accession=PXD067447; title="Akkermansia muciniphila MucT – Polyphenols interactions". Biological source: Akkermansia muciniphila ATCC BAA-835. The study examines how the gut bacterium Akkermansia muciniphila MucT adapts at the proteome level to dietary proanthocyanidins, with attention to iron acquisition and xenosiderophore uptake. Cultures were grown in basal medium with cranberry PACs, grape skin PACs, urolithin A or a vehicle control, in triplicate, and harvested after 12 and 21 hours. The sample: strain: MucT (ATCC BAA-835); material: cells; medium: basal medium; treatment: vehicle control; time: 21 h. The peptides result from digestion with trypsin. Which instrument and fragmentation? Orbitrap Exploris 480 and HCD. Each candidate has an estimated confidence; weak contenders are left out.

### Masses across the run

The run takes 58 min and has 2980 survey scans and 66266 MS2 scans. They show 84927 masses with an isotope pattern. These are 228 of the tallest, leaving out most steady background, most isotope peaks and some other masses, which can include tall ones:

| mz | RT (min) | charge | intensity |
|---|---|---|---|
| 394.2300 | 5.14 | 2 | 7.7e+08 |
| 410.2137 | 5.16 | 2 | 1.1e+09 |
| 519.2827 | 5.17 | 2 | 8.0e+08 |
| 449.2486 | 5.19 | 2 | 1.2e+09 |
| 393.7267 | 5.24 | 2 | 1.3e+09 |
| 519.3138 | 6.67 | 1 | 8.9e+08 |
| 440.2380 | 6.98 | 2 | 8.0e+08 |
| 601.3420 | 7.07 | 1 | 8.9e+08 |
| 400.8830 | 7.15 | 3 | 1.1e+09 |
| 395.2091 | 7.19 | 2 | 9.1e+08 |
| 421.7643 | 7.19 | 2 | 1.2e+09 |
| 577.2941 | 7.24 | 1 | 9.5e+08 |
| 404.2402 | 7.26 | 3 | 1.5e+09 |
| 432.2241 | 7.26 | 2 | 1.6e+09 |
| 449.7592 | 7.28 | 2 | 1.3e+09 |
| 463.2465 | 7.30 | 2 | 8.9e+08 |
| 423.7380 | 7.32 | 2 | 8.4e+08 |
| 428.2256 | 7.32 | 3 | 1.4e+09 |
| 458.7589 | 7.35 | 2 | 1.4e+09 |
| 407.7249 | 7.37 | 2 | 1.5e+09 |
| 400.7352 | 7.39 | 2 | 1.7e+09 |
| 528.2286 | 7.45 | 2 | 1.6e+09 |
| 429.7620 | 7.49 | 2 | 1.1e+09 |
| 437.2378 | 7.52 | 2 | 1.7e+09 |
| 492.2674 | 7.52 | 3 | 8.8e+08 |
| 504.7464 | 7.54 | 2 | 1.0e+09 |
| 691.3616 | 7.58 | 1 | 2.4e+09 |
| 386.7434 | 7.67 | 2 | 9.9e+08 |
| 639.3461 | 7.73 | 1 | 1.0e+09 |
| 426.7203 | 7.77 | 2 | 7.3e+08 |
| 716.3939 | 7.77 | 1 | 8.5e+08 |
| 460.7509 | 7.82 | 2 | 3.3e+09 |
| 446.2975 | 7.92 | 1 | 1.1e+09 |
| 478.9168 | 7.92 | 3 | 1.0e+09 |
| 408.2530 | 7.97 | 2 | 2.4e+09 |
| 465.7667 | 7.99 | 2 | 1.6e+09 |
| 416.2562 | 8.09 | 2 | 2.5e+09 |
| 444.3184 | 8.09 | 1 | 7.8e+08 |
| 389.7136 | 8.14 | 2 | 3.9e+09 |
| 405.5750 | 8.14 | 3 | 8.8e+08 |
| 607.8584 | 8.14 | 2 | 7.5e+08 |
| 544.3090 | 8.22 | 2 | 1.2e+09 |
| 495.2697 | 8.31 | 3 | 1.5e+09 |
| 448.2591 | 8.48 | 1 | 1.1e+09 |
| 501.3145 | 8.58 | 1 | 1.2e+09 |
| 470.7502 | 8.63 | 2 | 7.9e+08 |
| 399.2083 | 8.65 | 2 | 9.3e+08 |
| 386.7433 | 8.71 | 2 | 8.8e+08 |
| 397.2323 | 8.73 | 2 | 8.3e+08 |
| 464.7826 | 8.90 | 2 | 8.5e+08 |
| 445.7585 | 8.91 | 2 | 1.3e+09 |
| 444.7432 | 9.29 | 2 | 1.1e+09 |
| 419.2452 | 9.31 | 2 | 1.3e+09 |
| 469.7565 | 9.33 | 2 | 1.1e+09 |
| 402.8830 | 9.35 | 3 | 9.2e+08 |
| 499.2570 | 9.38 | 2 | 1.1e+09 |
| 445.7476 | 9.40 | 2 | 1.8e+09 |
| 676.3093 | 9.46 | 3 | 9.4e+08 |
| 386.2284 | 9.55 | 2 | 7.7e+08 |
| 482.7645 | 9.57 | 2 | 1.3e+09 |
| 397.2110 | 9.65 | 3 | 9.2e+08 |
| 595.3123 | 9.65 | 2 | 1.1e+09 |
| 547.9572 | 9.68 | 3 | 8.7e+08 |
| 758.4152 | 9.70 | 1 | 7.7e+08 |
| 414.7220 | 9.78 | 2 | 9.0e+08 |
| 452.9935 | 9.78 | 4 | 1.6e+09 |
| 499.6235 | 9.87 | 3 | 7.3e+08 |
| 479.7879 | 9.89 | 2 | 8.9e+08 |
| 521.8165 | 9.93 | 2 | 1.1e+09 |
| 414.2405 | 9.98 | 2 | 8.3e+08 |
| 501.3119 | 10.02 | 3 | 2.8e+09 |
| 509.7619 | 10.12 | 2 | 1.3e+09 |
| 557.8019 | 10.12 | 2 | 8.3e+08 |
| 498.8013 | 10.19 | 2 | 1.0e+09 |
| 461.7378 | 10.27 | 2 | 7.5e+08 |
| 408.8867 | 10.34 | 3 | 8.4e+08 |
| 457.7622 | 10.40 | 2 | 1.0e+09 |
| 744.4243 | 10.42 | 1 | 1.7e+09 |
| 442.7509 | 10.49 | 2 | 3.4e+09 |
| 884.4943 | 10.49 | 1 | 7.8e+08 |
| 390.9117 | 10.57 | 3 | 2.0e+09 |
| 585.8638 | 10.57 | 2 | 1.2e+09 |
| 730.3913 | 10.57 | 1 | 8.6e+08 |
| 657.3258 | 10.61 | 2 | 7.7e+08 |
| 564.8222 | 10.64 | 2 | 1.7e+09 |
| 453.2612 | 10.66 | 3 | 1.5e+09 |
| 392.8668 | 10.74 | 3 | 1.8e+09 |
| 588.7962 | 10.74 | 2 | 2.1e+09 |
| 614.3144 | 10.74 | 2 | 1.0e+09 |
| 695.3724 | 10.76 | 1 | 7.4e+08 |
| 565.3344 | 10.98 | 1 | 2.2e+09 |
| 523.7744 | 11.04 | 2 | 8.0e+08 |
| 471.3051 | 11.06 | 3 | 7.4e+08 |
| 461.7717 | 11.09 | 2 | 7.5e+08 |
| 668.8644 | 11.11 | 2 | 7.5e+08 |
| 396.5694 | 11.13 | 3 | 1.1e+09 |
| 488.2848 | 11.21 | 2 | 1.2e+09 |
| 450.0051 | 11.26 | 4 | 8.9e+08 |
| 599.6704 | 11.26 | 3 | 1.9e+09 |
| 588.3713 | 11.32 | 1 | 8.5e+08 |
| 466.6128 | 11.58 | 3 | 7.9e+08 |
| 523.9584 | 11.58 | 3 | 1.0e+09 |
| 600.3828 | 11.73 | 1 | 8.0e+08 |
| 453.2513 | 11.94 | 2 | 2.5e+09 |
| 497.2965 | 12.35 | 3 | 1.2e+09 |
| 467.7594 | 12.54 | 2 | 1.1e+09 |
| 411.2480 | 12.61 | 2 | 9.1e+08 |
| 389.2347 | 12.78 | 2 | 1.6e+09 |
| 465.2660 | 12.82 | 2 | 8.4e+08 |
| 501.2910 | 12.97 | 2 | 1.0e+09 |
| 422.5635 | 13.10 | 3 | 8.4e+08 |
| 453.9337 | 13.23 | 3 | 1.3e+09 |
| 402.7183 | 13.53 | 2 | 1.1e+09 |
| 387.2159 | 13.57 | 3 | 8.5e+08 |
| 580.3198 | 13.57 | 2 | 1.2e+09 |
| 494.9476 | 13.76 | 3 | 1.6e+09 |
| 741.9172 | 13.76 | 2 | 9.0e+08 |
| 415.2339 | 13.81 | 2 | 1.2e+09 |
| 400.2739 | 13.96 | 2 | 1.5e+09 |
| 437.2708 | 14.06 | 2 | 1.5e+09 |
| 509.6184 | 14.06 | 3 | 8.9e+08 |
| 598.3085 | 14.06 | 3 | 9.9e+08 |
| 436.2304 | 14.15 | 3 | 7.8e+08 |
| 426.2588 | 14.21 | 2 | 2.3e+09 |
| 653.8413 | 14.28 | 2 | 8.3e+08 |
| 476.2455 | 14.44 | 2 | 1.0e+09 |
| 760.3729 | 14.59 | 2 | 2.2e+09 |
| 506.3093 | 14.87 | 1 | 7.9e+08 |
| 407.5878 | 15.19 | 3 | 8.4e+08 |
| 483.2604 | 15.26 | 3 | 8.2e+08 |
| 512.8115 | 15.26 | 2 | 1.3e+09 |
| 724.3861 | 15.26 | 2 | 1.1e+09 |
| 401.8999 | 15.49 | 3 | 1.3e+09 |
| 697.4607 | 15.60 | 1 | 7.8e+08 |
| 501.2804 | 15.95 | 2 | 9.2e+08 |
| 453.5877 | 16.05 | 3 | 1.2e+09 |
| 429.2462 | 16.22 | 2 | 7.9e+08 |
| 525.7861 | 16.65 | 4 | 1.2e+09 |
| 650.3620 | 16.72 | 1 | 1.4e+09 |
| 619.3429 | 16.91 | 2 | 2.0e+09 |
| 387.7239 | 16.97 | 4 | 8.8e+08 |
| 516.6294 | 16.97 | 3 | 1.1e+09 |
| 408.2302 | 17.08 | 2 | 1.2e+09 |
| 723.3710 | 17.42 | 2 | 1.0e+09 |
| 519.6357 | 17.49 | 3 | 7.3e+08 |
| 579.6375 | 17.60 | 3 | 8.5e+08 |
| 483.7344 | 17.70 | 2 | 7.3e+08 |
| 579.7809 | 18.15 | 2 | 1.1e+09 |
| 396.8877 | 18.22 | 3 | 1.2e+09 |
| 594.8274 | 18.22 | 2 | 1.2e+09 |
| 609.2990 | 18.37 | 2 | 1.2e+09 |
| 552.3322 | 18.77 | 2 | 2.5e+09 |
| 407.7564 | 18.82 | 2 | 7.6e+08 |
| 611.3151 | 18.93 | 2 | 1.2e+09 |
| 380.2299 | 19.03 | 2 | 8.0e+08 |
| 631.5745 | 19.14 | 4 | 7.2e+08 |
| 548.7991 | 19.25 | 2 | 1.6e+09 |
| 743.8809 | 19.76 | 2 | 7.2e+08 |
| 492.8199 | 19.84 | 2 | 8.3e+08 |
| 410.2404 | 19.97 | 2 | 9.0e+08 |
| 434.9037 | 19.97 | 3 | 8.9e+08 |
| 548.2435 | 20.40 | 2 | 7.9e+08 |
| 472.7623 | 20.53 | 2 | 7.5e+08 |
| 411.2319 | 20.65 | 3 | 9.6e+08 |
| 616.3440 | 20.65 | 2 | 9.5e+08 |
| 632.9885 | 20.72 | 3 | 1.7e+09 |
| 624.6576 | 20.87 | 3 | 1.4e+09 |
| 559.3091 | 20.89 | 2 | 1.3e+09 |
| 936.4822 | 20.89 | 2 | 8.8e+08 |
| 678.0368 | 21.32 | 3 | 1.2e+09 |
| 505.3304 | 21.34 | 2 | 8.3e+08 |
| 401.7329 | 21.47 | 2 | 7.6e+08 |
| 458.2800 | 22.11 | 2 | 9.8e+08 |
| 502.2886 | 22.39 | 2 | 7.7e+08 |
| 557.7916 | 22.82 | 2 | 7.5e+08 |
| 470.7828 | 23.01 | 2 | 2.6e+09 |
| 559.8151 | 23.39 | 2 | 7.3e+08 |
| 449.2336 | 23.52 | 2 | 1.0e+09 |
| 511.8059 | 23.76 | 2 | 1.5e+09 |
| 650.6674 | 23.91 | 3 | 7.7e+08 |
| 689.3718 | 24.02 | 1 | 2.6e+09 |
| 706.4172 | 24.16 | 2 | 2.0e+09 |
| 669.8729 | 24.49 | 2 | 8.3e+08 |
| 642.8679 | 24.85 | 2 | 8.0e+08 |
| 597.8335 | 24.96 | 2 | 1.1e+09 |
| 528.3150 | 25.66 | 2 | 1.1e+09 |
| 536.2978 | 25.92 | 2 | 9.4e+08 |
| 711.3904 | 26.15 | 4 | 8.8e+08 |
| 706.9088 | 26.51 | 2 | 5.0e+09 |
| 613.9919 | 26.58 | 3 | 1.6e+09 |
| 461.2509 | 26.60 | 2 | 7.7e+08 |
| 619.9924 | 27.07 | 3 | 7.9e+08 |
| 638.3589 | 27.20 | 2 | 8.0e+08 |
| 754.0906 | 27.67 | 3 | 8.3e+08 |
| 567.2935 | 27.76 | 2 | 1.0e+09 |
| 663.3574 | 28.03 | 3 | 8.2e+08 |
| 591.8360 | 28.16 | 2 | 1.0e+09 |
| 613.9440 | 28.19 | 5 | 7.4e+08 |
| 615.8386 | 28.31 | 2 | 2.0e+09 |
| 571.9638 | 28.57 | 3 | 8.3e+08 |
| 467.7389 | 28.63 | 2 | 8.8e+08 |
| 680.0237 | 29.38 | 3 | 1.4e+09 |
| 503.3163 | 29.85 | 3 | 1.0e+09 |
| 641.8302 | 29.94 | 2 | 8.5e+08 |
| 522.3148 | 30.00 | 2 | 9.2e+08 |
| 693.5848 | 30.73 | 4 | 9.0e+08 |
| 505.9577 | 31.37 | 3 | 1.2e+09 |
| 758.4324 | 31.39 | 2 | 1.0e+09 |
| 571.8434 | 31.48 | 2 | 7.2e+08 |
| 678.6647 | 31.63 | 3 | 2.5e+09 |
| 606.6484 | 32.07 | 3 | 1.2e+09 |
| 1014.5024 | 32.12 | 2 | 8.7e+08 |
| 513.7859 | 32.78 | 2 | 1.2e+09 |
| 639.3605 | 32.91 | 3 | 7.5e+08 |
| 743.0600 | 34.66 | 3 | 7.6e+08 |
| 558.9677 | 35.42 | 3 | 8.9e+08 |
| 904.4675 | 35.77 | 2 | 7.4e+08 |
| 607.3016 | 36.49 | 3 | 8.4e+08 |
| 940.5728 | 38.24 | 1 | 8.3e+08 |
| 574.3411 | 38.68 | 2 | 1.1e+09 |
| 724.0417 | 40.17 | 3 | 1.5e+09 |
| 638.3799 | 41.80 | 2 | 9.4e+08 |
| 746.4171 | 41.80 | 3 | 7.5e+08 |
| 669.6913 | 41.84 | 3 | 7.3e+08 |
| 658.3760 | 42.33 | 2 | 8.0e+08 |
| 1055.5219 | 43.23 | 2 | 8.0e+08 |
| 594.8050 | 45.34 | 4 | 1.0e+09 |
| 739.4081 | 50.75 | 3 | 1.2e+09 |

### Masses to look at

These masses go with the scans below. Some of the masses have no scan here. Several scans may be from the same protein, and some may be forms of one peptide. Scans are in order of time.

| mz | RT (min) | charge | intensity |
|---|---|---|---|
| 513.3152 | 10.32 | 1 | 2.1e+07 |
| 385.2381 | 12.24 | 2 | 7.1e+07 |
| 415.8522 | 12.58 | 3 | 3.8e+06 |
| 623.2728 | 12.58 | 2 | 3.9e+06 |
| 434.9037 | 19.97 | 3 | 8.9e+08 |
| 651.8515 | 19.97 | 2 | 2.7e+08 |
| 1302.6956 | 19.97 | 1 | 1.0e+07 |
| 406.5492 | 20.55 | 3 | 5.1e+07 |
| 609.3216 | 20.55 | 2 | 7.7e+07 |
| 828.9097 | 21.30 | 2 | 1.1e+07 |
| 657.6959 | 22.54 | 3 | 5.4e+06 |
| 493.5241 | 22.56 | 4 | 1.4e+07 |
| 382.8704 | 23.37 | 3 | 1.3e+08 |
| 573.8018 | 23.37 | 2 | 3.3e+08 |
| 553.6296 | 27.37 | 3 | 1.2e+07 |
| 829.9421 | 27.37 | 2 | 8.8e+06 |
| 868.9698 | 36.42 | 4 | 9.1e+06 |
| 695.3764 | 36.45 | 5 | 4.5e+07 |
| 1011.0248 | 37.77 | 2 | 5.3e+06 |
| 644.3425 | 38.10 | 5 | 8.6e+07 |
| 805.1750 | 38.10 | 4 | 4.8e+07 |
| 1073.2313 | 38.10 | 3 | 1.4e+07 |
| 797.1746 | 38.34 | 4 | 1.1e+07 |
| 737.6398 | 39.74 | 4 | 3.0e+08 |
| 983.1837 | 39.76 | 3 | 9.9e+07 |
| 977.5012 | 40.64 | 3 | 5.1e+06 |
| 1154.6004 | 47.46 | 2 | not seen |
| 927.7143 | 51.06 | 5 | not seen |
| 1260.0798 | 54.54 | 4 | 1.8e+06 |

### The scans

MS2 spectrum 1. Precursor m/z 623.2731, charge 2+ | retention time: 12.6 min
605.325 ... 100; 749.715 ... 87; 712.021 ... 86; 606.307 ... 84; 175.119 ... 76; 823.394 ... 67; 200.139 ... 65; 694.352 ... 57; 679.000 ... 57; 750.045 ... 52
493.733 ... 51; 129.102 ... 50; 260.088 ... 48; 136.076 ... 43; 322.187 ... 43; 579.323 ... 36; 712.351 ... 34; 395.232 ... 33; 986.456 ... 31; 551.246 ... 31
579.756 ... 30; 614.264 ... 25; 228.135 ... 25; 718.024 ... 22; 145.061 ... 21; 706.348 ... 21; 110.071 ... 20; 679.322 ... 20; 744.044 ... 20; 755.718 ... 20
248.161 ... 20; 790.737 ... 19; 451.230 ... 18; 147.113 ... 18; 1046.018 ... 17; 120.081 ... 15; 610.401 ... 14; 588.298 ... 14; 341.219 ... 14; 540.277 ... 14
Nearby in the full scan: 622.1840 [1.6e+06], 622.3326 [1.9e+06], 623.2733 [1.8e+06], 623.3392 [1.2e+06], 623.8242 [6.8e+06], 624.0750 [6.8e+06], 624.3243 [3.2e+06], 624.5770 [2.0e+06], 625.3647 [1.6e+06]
What it could be:
1) SGDYEDKEFR | confident
Peak identities: y1 (175.119); y2 (322.187); y3 (451.230); y4 (579.323); y5 (694.352); y6 (823.394); y7 (986.456); y7^2+ (493.733); y8^2+ (551.246); y9^2+ (579.756); b2 (145.061); b3 (260.088); precursor-18^2+ (614.264); immonium F (120.081); immonium Y (136.076)

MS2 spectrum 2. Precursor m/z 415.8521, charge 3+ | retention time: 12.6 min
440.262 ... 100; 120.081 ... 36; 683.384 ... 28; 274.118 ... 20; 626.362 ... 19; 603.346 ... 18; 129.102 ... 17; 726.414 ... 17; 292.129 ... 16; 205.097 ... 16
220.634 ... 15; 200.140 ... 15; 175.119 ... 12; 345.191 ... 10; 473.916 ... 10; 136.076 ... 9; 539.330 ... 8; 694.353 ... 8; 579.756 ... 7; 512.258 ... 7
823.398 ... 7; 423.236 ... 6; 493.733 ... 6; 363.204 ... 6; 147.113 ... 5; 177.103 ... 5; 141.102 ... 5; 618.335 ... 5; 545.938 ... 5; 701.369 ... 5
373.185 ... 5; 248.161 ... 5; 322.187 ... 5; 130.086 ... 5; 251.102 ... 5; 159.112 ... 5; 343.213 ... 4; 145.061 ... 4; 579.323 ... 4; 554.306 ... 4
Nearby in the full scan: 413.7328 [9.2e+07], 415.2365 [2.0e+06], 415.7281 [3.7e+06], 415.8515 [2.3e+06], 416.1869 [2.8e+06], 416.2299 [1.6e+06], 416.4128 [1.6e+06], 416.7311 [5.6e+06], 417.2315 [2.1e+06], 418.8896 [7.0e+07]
The same neutral mass as scan 1, at another charge and at about the same time. The peaks in common include scan 1's b2, y1, y2, y4, y5, y6, y7^2+ and y9^2+.
What it could be:
1) SGDYEDKEFR | confident
Peak identities: y1 (175.119); y2 (322.187); y4 (579.323); y5 (694.353); y6 (823.398); y7^2+ (493.733); y9^2+ (579.756); b2 (145.061); immonium F (120.081); immonium Y (136.076)
Another precursor seems to contribute: FGSVPPAR (2+), giving b2 (205.097); b3 (292.129); y4 (440.262); y5 (539.330); y6 (626.362); y7 (683.384)

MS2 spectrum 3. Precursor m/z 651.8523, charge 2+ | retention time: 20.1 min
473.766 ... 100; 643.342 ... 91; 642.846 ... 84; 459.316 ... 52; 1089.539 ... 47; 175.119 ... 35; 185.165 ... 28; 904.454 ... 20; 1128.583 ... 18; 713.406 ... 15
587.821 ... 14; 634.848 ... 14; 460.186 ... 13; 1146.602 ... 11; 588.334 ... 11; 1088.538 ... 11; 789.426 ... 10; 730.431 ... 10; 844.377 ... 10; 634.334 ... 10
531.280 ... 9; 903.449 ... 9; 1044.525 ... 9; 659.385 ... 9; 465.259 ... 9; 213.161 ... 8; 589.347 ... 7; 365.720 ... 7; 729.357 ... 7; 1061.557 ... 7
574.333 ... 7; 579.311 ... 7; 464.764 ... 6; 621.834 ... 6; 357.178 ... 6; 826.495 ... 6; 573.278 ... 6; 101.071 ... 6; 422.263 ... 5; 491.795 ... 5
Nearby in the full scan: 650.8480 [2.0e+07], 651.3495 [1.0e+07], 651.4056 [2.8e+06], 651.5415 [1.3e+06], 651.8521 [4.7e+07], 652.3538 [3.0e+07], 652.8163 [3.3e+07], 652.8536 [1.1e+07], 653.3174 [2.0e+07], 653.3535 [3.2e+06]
What it could be:
1) GALDCLGVDKRR | confident
Peak identities: y1 (175.119); y3 (459.316); y6 (730.431); y6^2+ (365.720); y7^2+ (422.263); y8^2+ (473.766); y9 (1061.557); y9^2+ (531.280); y10^2+ (587.821); b4 (357.178); b5 (460.186); b8 (729.357); b11 (1128.583); y6-17 (713.406); y7-17 (826.495); y8-18^2+ (464.764); y8-17^2+ (465.259); y9-17 (1044.525); y10-17^2+ (579.311); a2 (101.071); precursor-18^2+ (642.846); precursor-17^2+ (643.342)

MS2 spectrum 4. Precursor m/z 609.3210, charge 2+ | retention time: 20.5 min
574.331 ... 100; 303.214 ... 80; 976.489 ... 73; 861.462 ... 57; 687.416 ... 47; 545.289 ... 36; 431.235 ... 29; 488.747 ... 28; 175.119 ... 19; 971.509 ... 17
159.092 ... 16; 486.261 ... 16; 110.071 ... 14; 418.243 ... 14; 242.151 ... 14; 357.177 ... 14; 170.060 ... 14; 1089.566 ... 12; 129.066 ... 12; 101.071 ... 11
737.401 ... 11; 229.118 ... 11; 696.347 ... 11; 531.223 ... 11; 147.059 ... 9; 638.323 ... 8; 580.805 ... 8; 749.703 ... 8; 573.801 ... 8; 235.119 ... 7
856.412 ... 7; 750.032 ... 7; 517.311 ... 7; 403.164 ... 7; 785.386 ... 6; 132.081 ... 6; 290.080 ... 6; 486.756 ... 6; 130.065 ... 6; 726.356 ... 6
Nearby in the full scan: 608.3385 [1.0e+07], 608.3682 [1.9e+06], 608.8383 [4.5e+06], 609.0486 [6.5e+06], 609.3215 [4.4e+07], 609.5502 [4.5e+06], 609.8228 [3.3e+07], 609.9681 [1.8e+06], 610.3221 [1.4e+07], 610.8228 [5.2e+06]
Compared with scan 3, this peptide measures about 85.06 Da lighter. Recurring here: scan 3's b4 and y1. Moved by the same mass, divided by the ion's charge: that scan's y8^2+ to 431.235 (y7^2+ here), y9 to 976.489 (y8 here), y9^2+ to 488.747 (y8^2+ here), y10^2+ to 545.289 (y9^2+ here).
What it could be:
1) GALDC(+71.04)LGVDKR | probable
Peak identities: y1 (175.119); y2 (303.214); y3 (418.243); y4 (517.311); y5 (574.331); y6 (687.416); y7 (861.462); y7^2+ (431.235); y8 (976.489); y8^2+ (488.747); y9 (1089.566); y9^2+ (545.289); y10^2+ (580.805); b2 (129.066); b3 (242.151); b4 (357.177); b5 (531.223); a2 (101.071); int(LD) (229.118); int(DC(+71.04)) (290.080); int(LDC(+71.04)) (403.164)

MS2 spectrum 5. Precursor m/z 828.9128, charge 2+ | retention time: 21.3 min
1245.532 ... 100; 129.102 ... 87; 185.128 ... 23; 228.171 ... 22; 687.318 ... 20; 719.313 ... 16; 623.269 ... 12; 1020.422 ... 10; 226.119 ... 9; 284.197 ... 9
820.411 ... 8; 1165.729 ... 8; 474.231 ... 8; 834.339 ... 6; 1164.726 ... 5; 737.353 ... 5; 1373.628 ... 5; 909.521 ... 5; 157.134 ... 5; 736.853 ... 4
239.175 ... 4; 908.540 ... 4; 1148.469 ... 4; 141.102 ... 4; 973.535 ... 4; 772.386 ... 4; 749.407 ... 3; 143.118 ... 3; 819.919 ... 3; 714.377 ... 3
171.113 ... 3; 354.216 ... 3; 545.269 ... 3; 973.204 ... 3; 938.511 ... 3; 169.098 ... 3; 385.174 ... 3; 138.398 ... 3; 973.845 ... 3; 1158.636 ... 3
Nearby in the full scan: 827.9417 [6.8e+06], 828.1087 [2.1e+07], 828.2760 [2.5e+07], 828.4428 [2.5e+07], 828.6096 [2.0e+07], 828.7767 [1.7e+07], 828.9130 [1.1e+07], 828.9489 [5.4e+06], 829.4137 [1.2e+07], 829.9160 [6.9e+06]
What it could be: unknown

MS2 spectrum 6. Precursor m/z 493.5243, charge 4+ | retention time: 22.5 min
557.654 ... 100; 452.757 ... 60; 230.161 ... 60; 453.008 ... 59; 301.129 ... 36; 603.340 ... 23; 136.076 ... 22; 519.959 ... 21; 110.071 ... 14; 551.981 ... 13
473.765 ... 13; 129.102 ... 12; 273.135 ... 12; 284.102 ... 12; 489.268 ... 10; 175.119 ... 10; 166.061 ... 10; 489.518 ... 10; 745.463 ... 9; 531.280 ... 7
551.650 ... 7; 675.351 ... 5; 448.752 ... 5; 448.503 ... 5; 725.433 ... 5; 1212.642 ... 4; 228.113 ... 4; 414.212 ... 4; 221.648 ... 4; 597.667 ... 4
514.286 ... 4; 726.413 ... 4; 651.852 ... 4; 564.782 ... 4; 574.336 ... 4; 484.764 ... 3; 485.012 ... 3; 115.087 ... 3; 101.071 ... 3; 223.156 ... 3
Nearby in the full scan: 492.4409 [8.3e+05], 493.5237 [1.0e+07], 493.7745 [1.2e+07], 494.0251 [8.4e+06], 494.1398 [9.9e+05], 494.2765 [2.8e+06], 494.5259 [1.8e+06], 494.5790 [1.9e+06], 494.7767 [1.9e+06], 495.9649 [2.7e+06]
Relative to scan 3, this peptide measures about 668.38 Da heavier. Recurring here: scan 3's y1, y8^2+ and y9^2+.
What it could be:
1) YHIVRGALDCLGVDKRR | confident
Peak identities: y1 (175.119); y3^2+ (230.161); y4 (574.336); y8^2+ (473.765); y9^2+ (531.280); y12^2+ (651.852); y14^3+ (519.959); y15^3+ (557.654); y16^3+ (603.340); y16^4+ (452.757); b2 (301.129); b3 (414.212); b10^2+ (564.782); y3-17^2+ (221.648); a2 (273.135); precursor-17^4+ (489.268); immonium H (110.071); immonium Y (136.076); y16^4+ isotope (453.008); precursor-17^4+ isotope (489.518)

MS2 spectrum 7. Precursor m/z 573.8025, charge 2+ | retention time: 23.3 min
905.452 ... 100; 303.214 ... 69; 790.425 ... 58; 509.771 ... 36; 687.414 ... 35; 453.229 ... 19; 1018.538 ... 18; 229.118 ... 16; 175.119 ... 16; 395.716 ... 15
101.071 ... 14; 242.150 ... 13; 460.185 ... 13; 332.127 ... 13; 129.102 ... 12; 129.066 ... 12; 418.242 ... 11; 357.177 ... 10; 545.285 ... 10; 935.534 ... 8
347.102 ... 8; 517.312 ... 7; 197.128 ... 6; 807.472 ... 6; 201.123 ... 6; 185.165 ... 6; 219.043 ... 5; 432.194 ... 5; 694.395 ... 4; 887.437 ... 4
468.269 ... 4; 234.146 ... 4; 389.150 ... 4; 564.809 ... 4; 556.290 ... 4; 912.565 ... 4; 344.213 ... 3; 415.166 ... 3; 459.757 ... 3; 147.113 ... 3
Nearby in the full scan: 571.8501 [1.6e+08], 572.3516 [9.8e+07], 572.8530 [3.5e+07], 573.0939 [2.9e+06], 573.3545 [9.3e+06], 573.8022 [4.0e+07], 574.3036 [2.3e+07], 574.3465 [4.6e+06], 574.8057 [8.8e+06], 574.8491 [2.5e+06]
Compared with scan 4, this peptide measures about 71.04 Da lighter. Recurring here: that scan's b2, b3, b4, y1, y2, y3, y4 and y6. Shifted by that mass, divided by the ion's charge: that scan's b5 to 460.185, y7 to 790.425, y7^2+ to 395.716, y8 to 905.452, y8^2+ to 453.229.
What it could be:
1) GALDCLGVDKR | confident
Peak identities: y1 (175.119); y2 (303.214); y3 (418.242); y4 (517.312); y6 (687.414); y6^2+ (344.213); y7 (790.425); y7^2+ (395.716); y8 (905.452); y8^2+ (453.229); y9 (1018.538); y9^2+ (509.771); y10^2+ (545.285); b2 (129.066); b3 (242.150); b4 (357.177); b5 (460.185); y8-18 (887.437); a2 (101.071); a5 (432.194); int(LD-28) (201.123); int(DC) (219.043); int(LD) (229.118); int(LDC) (332.127); int(DCLG) (389.150)

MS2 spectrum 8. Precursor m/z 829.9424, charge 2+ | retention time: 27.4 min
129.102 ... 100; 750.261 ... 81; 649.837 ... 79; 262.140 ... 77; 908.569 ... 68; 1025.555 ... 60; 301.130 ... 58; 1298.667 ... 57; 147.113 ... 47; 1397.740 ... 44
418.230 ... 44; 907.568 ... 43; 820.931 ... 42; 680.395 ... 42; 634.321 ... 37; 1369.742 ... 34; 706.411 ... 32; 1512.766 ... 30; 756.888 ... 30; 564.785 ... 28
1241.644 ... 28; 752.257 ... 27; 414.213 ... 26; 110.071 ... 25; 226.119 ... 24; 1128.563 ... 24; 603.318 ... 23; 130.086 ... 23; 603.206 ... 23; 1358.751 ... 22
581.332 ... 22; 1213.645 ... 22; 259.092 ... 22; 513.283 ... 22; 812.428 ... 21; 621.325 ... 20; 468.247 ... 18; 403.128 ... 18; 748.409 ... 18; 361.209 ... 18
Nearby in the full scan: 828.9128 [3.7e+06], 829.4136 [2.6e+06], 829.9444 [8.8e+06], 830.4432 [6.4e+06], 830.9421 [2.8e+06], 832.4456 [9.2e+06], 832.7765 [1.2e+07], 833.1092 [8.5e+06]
Compared with scan 6, this peptide measures about 312.20 Da lighter. Recurring here: scan 6's b2, b3 and b10^2+. Shifted by that mass: that scan's y4 to 262.140 (y2 here).
What it could be:
1) YHIVRGALDCLGVDK | confident
Peak identities: y1 (147.113); y2 (262.140); y3 (361.209); y4 (418.230); y6 (634.321); y13 (1358.751); y14^2+ (748.409); b2 (301.130); b3 (414.213); b4 (513.283); b9 (1025.555); b10 (1128.563); b10^2+ (564.785); b11 (1241.644); b11^2+ (621.325); b12 (1298.667); b12^2+ (649.837); b13 (1397.740); b14 (1512.766); b14^2+ (756.888); y1-18 (129.102); y1-17 (130.086); a11 (1213.645); a13 (1369.742); precursor-18^2+ (820.931); immonium H (110.071)

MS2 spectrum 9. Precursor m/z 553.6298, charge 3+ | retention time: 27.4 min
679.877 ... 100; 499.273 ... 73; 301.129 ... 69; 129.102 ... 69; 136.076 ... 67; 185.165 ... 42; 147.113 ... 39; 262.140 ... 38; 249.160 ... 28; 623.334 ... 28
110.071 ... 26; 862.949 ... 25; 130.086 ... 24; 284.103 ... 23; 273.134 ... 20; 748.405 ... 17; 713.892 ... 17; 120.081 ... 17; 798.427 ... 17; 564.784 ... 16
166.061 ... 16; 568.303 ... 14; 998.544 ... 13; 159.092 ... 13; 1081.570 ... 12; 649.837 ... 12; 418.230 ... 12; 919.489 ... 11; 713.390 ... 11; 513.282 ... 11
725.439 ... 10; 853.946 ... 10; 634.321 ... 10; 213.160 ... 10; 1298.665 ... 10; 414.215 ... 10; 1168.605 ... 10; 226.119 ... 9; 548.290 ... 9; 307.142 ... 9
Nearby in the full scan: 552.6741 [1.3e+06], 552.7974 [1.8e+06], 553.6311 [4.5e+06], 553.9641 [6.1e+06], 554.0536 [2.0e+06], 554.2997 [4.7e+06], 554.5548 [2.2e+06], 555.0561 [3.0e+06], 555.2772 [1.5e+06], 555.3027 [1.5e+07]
Same neutral mass as scan 8, at another charge and at about the same time. Recurring here: that scan's b10^2+, b12, b12^2+, y1, y2, y4, y6 and y14^2+.
What it could be:
1) YHIVRGALDCLGVDK | confident
Peak identities: y1 (147.113); y2 (262.140); y4 (418.230); y6 (634.321); y12^2+ (623.334); y13^2+ (679.877); y14^2+ (748.405); y14^3+ (499.273); b2 (301.129); b3 (414.215); b4 (513.282); b10^2+ (564.784); b12 (1298.665); b12^2+ (649.837); y1-18 (129.102); y1-17 (130.086); a2 (273.134); int(IV-28) (185.165); int(IV) (213.160); immonium H (110.071); immonium Y (136.076)

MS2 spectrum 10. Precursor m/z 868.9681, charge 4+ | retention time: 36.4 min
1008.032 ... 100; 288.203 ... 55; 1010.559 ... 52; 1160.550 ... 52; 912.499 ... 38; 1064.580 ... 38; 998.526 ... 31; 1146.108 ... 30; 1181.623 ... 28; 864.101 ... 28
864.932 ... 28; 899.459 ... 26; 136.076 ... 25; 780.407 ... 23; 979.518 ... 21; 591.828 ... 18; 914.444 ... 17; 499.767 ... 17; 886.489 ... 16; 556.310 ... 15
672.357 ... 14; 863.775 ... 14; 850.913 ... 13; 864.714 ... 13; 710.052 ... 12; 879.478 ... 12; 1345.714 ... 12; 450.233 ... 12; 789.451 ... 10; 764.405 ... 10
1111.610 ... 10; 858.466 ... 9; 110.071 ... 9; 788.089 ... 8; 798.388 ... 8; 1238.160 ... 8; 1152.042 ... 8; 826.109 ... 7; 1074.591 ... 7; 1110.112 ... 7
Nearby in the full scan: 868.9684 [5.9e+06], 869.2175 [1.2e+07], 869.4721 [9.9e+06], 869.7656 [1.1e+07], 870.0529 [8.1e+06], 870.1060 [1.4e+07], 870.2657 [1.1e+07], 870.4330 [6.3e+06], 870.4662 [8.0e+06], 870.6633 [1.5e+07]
What it could be:
1) VRLTNGEEVIAYIGGEGHNLQEHSIVLVRGGR | probable
Peak identities: y14^2+ (789.451); y16^2+ (886.489); y18^2+ (979.518); y19^2+ (1008.032); y19^3+ (672.357); y20^2+ (1064.580); y20^3+ (710.052); y21^2+ (1146.108); y21^3+ (764.405); y22^2+ (1181.623); y22^3+ (788.089); y23^2+ (1238.160); b8 (899.459); b8^2+ (450.233); b9 (998.526); b9^2+ (499.767); b10 (1111.610); b10^2+ (556.310); b11^2+ (591.828); b12 (1345.714); precursor-17^4+ (864.714); immonium H (110.071); immonium Y (136.076)

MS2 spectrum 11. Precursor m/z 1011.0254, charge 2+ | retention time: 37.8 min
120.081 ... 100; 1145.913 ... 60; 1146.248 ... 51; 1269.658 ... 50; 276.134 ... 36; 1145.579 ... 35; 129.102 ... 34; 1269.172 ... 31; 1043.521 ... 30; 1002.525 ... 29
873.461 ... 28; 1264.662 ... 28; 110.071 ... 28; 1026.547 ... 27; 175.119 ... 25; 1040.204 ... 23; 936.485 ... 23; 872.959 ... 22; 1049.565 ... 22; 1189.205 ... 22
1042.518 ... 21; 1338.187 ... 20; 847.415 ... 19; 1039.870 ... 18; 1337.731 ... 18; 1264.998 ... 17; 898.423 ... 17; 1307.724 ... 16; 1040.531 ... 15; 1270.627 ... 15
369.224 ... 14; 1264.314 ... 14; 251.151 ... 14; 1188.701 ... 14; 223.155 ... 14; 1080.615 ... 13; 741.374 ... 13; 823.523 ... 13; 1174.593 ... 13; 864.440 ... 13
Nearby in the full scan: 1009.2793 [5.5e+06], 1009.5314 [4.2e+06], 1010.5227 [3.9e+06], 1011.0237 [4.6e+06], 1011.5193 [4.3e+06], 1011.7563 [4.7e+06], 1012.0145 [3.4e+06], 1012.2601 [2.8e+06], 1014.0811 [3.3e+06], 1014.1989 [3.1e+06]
What it could be:
1) YIGGEGHNLQEHSIVLVR | likely
Peak identities: y1 (175.119); y7 (823.523); y9 (1080.615); y16^2+ (872.959); y16-17^2+ (864.440); precursor-17^2+ (1002.525); immonium H (110.071); y16^2+ isotope (873.461)

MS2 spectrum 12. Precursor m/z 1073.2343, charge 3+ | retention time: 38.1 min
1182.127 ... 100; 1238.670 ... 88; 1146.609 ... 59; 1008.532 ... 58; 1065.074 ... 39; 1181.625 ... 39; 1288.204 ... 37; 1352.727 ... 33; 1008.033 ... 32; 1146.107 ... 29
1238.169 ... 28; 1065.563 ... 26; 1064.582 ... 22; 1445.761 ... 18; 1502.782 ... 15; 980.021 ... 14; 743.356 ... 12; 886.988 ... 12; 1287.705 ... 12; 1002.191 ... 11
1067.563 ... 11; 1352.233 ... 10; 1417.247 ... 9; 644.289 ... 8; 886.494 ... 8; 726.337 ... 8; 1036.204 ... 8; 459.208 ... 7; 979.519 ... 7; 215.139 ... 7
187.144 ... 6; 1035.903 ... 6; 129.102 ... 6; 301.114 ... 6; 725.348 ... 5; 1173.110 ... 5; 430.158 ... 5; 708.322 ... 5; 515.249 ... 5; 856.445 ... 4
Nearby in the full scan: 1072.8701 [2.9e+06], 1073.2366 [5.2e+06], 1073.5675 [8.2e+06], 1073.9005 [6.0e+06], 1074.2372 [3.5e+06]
Against scan 10, this peptide measures about 255.16 Da lighter. The peaks in common include that scan's y16^2+, y18^2+, y19^2+, y20^2+, y21^2+, y22^2+ and y23^2+. Shifted by that mass: scan 10's b8 to 644.289 (b6 here), b9 to 743.356 (b7 here), b10 to 856.445 (b8 here).
What it could be:
1) LTNGEEVIAYIGGEGHNLQEHSIVLVRGGR | probable
Peak identities: y16^2+ (886.494); y18^2+ (979.519); y19^2+ (1008.033); y20^2+ (1064.582); y21^2+ (1146.107); y22^2+ (1181.625); y23^2+ (1238.169); y24^2+ (1287.705); y25^2+ (1352.233); b2 (215.139); b5 (515.249); b6 (644.289); b7 (743.356); b8 (856.445); y22-17^2+ (1173.110); b7-18 (725.348); b7-17 (726.337); a2 (187.144); precursor-17^3+ (1067.563); int(NGE) (301.114); int(NGEE) (430.158); y18^2+ isotope (980.021); y19^2+ isotope (1008.532); y21^2+ isotope (1146.609); y22^2+ isotope (1182.127)

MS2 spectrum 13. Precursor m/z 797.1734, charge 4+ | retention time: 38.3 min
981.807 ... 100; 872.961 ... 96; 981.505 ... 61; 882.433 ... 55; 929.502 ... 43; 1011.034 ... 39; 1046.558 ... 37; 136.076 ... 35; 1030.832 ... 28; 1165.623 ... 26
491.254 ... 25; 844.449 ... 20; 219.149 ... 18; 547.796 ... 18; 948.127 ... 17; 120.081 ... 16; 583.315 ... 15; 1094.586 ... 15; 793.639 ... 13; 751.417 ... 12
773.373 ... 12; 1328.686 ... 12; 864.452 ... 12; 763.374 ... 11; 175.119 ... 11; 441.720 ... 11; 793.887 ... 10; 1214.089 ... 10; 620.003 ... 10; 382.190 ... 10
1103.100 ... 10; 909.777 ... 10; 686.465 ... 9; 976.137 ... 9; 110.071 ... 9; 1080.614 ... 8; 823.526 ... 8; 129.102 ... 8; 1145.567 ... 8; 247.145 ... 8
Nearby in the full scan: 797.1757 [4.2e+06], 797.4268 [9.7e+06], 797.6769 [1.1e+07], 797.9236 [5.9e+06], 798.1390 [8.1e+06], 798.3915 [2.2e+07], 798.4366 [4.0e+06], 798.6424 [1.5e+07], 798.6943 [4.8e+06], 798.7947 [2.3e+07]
What it could be:
1) VRLTN(-17.03)GEEVIAYIGGEGHNLQEHSIVLVR | unlikely
Peak identities: y1 (175.119); y9 (1080.614); y13^2+ (751.417); y15^2+ (844.449); y16^2+ (872.961); y17^2+ (929.502); y17^3+ (620.003); y18^2+ (1011.034); y19^2+ (1046.558); y20^2+ (1103.100); b8 (882.433); b8^2+ (441.720); b9 (981.505); b9^2+ (491.254); b10 (1094.586); b10^2+ (547.796); b11 (1165.623); b11^2+ (583.315); b12 (1328.686); y16-17^2+ (864.452); b2-17^2+ (120.081); immonium H (110.071); immonium Y (136.076)

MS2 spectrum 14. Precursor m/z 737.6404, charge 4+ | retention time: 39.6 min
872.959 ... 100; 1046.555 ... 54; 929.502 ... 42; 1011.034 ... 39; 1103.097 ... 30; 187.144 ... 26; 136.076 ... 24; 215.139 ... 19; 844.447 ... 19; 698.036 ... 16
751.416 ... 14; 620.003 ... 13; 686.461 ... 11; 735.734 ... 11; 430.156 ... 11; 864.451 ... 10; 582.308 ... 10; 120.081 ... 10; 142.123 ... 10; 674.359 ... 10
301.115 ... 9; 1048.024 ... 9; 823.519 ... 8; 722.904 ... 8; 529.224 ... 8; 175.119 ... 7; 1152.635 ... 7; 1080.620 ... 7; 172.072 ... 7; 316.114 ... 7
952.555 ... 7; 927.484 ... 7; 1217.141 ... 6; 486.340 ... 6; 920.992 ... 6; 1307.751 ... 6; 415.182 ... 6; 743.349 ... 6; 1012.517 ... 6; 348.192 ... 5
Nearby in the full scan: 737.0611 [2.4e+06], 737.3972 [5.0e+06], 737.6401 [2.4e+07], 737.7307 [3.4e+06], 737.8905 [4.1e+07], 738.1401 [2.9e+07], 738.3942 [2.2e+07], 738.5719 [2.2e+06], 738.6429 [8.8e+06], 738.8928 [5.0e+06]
Relative to scan 12, the neutral mass is about 270.15 Da lighter. The peaks in common include that scan's b2 and b7. Moved by the same mass, divided by the ion's charge: that scan's y16^2+ to 751.416 (y13^2+ here), y18^2+ to 844.447 (y15^2+ here), y19^2+ to 872.959 (y16^2+ here), y20^2+ to 929.502 (y17^2+ here), y21^2+ to 1011.034 (y18^2+ here).
What it could be:
1) LTNGEEVIAYIGGEGHNLQEHSIVLVR | confident
Peak identities: y1 (175.119); y4 (486.340); y6 (686.461); y7 (823.519); y8 (952.555); y9 (1080.620); y11 (1307.751); y12^2+ (722.904); y13^2+ (751.416); y15^2+ (844.447); y16^2+ (872.959); y16^3+ (582.308); y17^2+ (929.502); y17^3+ (620.003); y18^2+ (1011.034); y18^3+ (674.359); y19^2+ (1046.555); y19^3+ (698.036); y20^2+ (1103.097); y20^3+ (735.734); y21^2+ (1152.635); y22^2+ (1217.141); b2 (215.139); b7 (743.349); b9 (927.484); y16-17^2+ (864.451); y17-17^2+ (920.992); a2 (187.144); int(NG) (172.072); int(NGE) (301.115); int(GEE) (316.114); int(IAY) (348.192); int(GEEV) (415.182); int(NGEE) (430.156); immonium Y (136.076)

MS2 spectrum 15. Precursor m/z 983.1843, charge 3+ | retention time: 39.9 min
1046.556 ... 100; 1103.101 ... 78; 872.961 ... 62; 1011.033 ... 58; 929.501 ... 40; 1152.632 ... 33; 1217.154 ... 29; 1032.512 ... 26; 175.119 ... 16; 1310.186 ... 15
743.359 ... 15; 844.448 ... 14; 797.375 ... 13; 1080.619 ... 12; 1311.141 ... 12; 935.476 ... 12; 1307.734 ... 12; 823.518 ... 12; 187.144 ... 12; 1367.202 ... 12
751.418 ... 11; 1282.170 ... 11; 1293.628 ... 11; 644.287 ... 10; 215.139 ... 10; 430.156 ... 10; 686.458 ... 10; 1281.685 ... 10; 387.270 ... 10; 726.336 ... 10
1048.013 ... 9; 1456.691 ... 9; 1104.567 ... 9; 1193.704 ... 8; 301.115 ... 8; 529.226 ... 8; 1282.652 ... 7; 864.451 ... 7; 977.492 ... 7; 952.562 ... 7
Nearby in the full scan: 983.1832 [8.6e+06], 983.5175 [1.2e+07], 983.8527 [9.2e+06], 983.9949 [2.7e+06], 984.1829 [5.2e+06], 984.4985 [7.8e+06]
Same neutral mass as scan 14, in a different charge state and at about the same time. Recurring here: that scan's y15^2+, y16^2+, y17^2+, y18^2+, y19^2+, y20^2+, y21^2+ and y22^2+.
What it could be:
1) LTNGEEVIAYIGGEGHNLQEHSIVLVR | confident
Peak identities: y1 (175.119); y3 (387.270); y6 (686.458); y7 (823.518); y8 (952.562); y9 (1080.619); y10 (1193.704); y11 (1307.734); y13^2+ (751.418); y15^2+ (844.448); y16^2+ (872.961); y17^2+ (929.501); y18^2+ (1011.033); y19^2+ (1046.556); y20^2+ (1103.101); y21^2+ (1152.632); y22^2+ (1217.154); y23^2+ (1281.685); y24^2+ (1310.186); y25^2+ (1367.202); b2 (215.139); b6 (644.287); b7 (743.359); y16-17^2+ (864.451); b7-17 (726.336); a2 (187.144); int(NGE) (301.115); int(NGEE) (430.156)
Another precursor seems to contribute: FILHYNFPPFSVGDTGR (2+), giving b7 (935.476); y10 (1032.512); y12 (1293.628); y13 (1456.691)

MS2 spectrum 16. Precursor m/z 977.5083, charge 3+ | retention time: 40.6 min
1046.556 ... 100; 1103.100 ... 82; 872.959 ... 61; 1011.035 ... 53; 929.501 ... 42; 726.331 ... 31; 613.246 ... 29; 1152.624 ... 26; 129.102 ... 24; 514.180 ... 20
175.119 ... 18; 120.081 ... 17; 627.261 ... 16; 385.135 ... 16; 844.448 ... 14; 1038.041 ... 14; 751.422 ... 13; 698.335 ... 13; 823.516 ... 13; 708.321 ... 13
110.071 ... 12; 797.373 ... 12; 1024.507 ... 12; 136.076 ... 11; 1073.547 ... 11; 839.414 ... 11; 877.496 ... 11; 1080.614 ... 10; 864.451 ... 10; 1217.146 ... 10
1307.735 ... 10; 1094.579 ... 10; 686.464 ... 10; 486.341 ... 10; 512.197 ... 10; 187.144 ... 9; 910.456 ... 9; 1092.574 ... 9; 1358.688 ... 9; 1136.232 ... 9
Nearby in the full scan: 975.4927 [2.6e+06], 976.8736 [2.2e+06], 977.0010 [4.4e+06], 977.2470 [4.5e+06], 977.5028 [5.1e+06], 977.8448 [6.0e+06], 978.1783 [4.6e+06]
Relative to scan 15, the neutral mass is about 17.03 Da lighter. The peaks in common include that scan's y15^2+, y16^2+, y17^2+, y18^2+, y19^2+, y20^2+, y21^2+ and y22^2+. Moved by the same mass, divided by the ion's charge: that scan's b6 to 627.261, b7 to 726.331, y25^2+ to 1358.688.
What it could be:
1) LTN(-17.03)GEEVIAYIGGEGHNLQEHSIVLVR | likely
Peak identities: y1 (175.119); y4 (486.341); y6 (686.464); y7 (823.516); y9 (1080.614); y11 (1307.735); y13^2+ (751.422); y15^2+ (844.448); y16^2+ (872.959); y17^2+ (929.501); y18^2+ (1011.035); y19^2+ (1046.556); y20^2+ (1103.100); y21^2+ (1152.624); y22^2+ (1217.146); y25^2+ (1358.688); b6 (627.261); b7 (726.331); b8 (839.414); b9 (910.456); y16-17^2+ (864.451); y19-17^2+ (1038.041); y20-17^2+ (1094.579); b7-18 (708.321); a2 (187.144); a7 (698.335); int(TN(-17.03)GE) (385.135); immonium H (110.071); immonium Y (136.076)

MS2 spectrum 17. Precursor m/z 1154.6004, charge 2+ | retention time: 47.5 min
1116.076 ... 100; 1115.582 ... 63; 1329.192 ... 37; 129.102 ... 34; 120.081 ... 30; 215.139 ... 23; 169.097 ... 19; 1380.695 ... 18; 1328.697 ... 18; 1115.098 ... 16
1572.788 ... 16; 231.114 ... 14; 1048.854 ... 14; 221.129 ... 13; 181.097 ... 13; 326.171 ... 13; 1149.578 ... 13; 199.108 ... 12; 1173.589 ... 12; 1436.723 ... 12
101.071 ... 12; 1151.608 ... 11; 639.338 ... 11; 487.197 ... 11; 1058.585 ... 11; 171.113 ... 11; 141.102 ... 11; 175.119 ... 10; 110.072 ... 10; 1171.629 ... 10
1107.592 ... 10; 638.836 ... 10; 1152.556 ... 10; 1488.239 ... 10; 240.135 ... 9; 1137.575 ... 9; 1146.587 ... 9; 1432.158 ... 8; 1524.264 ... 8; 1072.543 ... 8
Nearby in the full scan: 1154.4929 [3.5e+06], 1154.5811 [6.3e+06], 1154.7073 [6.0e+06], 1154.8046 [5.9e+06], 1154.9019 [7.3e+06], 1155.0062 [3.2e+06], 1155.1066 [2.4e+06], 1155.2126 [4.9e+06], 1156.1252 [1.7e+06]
What it could be: none found

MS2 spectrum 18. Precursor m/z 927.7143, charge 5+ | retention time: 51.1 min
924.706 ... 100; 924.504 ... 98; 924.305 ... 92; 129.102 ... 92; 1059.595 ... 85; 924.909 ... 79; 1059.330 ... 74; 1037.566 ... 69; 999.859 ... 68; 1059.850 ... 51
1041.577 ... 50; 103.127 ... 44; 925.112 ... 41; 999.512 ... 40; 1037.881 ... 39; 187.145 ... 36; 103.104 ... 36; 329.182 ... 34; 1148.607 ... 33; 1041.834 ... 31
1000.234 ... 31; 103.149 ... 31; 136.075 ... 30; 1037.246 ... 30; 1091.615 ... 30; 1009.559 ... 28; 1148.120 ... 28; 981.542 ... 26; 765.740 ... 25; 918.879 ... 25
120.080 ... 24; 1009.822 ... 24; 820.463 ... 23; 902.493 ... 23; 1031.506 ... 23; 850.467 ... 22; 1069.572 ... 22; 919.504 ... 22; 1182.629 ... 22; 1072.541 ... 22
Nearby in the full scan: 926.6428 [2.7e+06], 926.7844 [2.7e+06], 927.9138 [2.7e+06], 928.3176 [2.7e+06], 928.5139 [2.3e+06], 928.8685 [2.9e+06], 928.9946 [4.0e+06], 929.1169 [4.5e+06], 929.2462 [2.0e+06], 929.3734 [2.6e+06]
What it could be: no peptide assigned

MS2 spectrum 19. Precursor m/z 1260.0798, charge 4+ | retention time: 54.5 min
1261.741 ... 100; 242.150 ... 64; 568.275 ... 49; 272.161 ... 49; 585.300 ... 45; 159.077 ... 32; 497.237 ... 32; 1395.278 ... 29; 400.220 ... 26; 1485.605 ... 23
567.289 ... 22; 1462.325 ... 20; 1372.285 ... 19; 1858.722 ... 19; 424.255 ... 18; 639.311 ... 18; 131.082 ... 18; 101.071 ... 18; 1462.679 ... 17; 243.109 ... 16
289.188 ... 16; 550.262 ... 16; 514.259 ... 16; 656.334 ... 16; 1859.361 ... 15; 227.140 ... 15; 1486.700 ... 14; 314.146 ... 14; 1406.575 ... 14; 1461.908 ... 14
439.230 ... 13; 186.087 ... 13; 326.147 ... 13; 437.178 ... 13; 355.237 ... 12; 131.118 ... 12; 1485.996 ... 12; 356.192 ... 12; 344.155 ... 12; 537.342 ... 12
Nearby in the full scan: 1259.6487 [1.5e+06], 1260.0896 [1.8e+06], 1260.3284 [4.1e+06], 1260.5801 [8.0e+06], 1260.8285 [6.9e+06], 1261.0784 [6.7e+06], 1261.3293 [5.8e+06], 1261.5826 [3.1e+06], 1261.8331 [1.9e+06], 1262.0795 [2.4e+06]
What it could be: unidentified

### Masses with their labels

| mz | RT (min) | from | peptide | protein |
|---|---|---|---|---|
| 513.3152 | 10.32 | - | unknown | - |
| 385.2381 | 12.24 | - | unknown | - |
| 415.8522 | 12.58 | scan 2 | SGDYEDKEFR | Peptidase M60 domain-containing protein (B2UQK5) |
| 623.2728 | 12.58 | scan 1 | SGDYEDKEFR | Peptidase M60 domain-containing protein (B2UQK5) |
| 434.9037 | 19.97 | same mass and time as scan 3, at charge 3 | GALDCLGVDKRR | rpsL |
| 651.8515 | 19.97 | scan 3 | GALDCLGVDKRR | rpsL |
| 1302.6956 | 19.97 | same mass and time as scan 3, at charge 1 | GALDCLGVDKRR | rpsL |
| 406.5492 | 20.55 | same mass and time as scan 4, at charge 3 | GALDC(+71.04)LGVDKR | rpsL |
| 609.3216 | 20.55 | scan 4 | GALDC(+71.04)LGVDKR | rpsL |
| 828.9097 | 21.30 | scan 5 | unknown | - |
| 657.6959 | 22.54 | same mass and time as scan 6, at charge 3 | YHIVRGALDCLGVDKRR | rpsL |
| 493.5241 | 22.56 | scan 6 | YHIVRGALDCLGVDKRR | rpsL |
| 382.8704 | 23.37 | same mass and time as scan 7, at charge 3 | GALDCLGVDKR | rpsL |
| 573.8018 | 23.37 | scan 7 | GALDCLGVDKR | rpsL |
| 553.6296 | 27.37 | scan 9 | YHIVRGALDCLGVDK | rpsL |
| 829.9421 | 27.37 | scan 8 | YHIVRGALDCLGVDK | rpsL |
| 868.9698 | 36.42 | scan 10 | VRLTNGEEVIAYIGGEGHNLQEHSIVLVRGGR | rpsL |
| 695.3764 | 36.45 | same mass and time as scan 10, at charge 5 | VRLTNGEEVIAYIGGEGHNLQEHSIVLVRGGR | rpsL |
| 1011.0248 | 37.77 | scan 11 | YIGGEGHNLQEHSIVLVR (uncertain) | rpsL, if the peptide is right |
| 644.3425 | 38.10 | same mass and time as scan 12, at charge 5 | LTNGEEVIAYIGGEGHNLQEHSIVLVRGGR | rpsL |
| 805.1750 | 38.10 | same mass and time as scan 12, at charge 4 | LTNGEEVIAYIGGEGHNLQEHSIVLVRGGR | rpsL |
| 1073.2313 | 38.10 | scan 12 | LTNGEEVIAYIGGEGHNLQEHSIVLVRGGR | rpsL |
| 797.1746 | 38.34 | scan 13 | VRLTN(-17.03)GEEVIAYIGGEGHNLQEHSIVLVR (only a guess) | rpsL, if the peptide is right |
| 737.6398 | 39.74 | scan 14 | LTNGEEVIAYIGGEGHNLQEHSIVLVR | rpsL |
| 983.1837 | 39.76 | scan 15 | LTNGEEVIAYIGGEGHNLQEHSIVLVR | rpsL |
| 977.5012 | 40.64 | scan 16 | LTN(-17.03)GEEVIAYIGGEGHNLQEHSIVLVR (uncertain) | rpsL, if the peptide is right |
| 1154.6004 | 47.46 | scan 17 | unknown | - |
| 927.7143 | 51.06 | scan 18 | unknown | - |
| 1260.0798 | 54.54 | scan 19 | unknown | - |

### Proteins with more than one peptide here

- Scans 3, 4, 6, 7, 8, 9, 10, 12, 14 and 15: 7 peptides of Small ribosomal subunit protein uS12 (rpsL, B2UMU4). These scans cover residues 55-86 and 95-111 of its 127 residues. Scans 11, 13 and 16 may belong here too.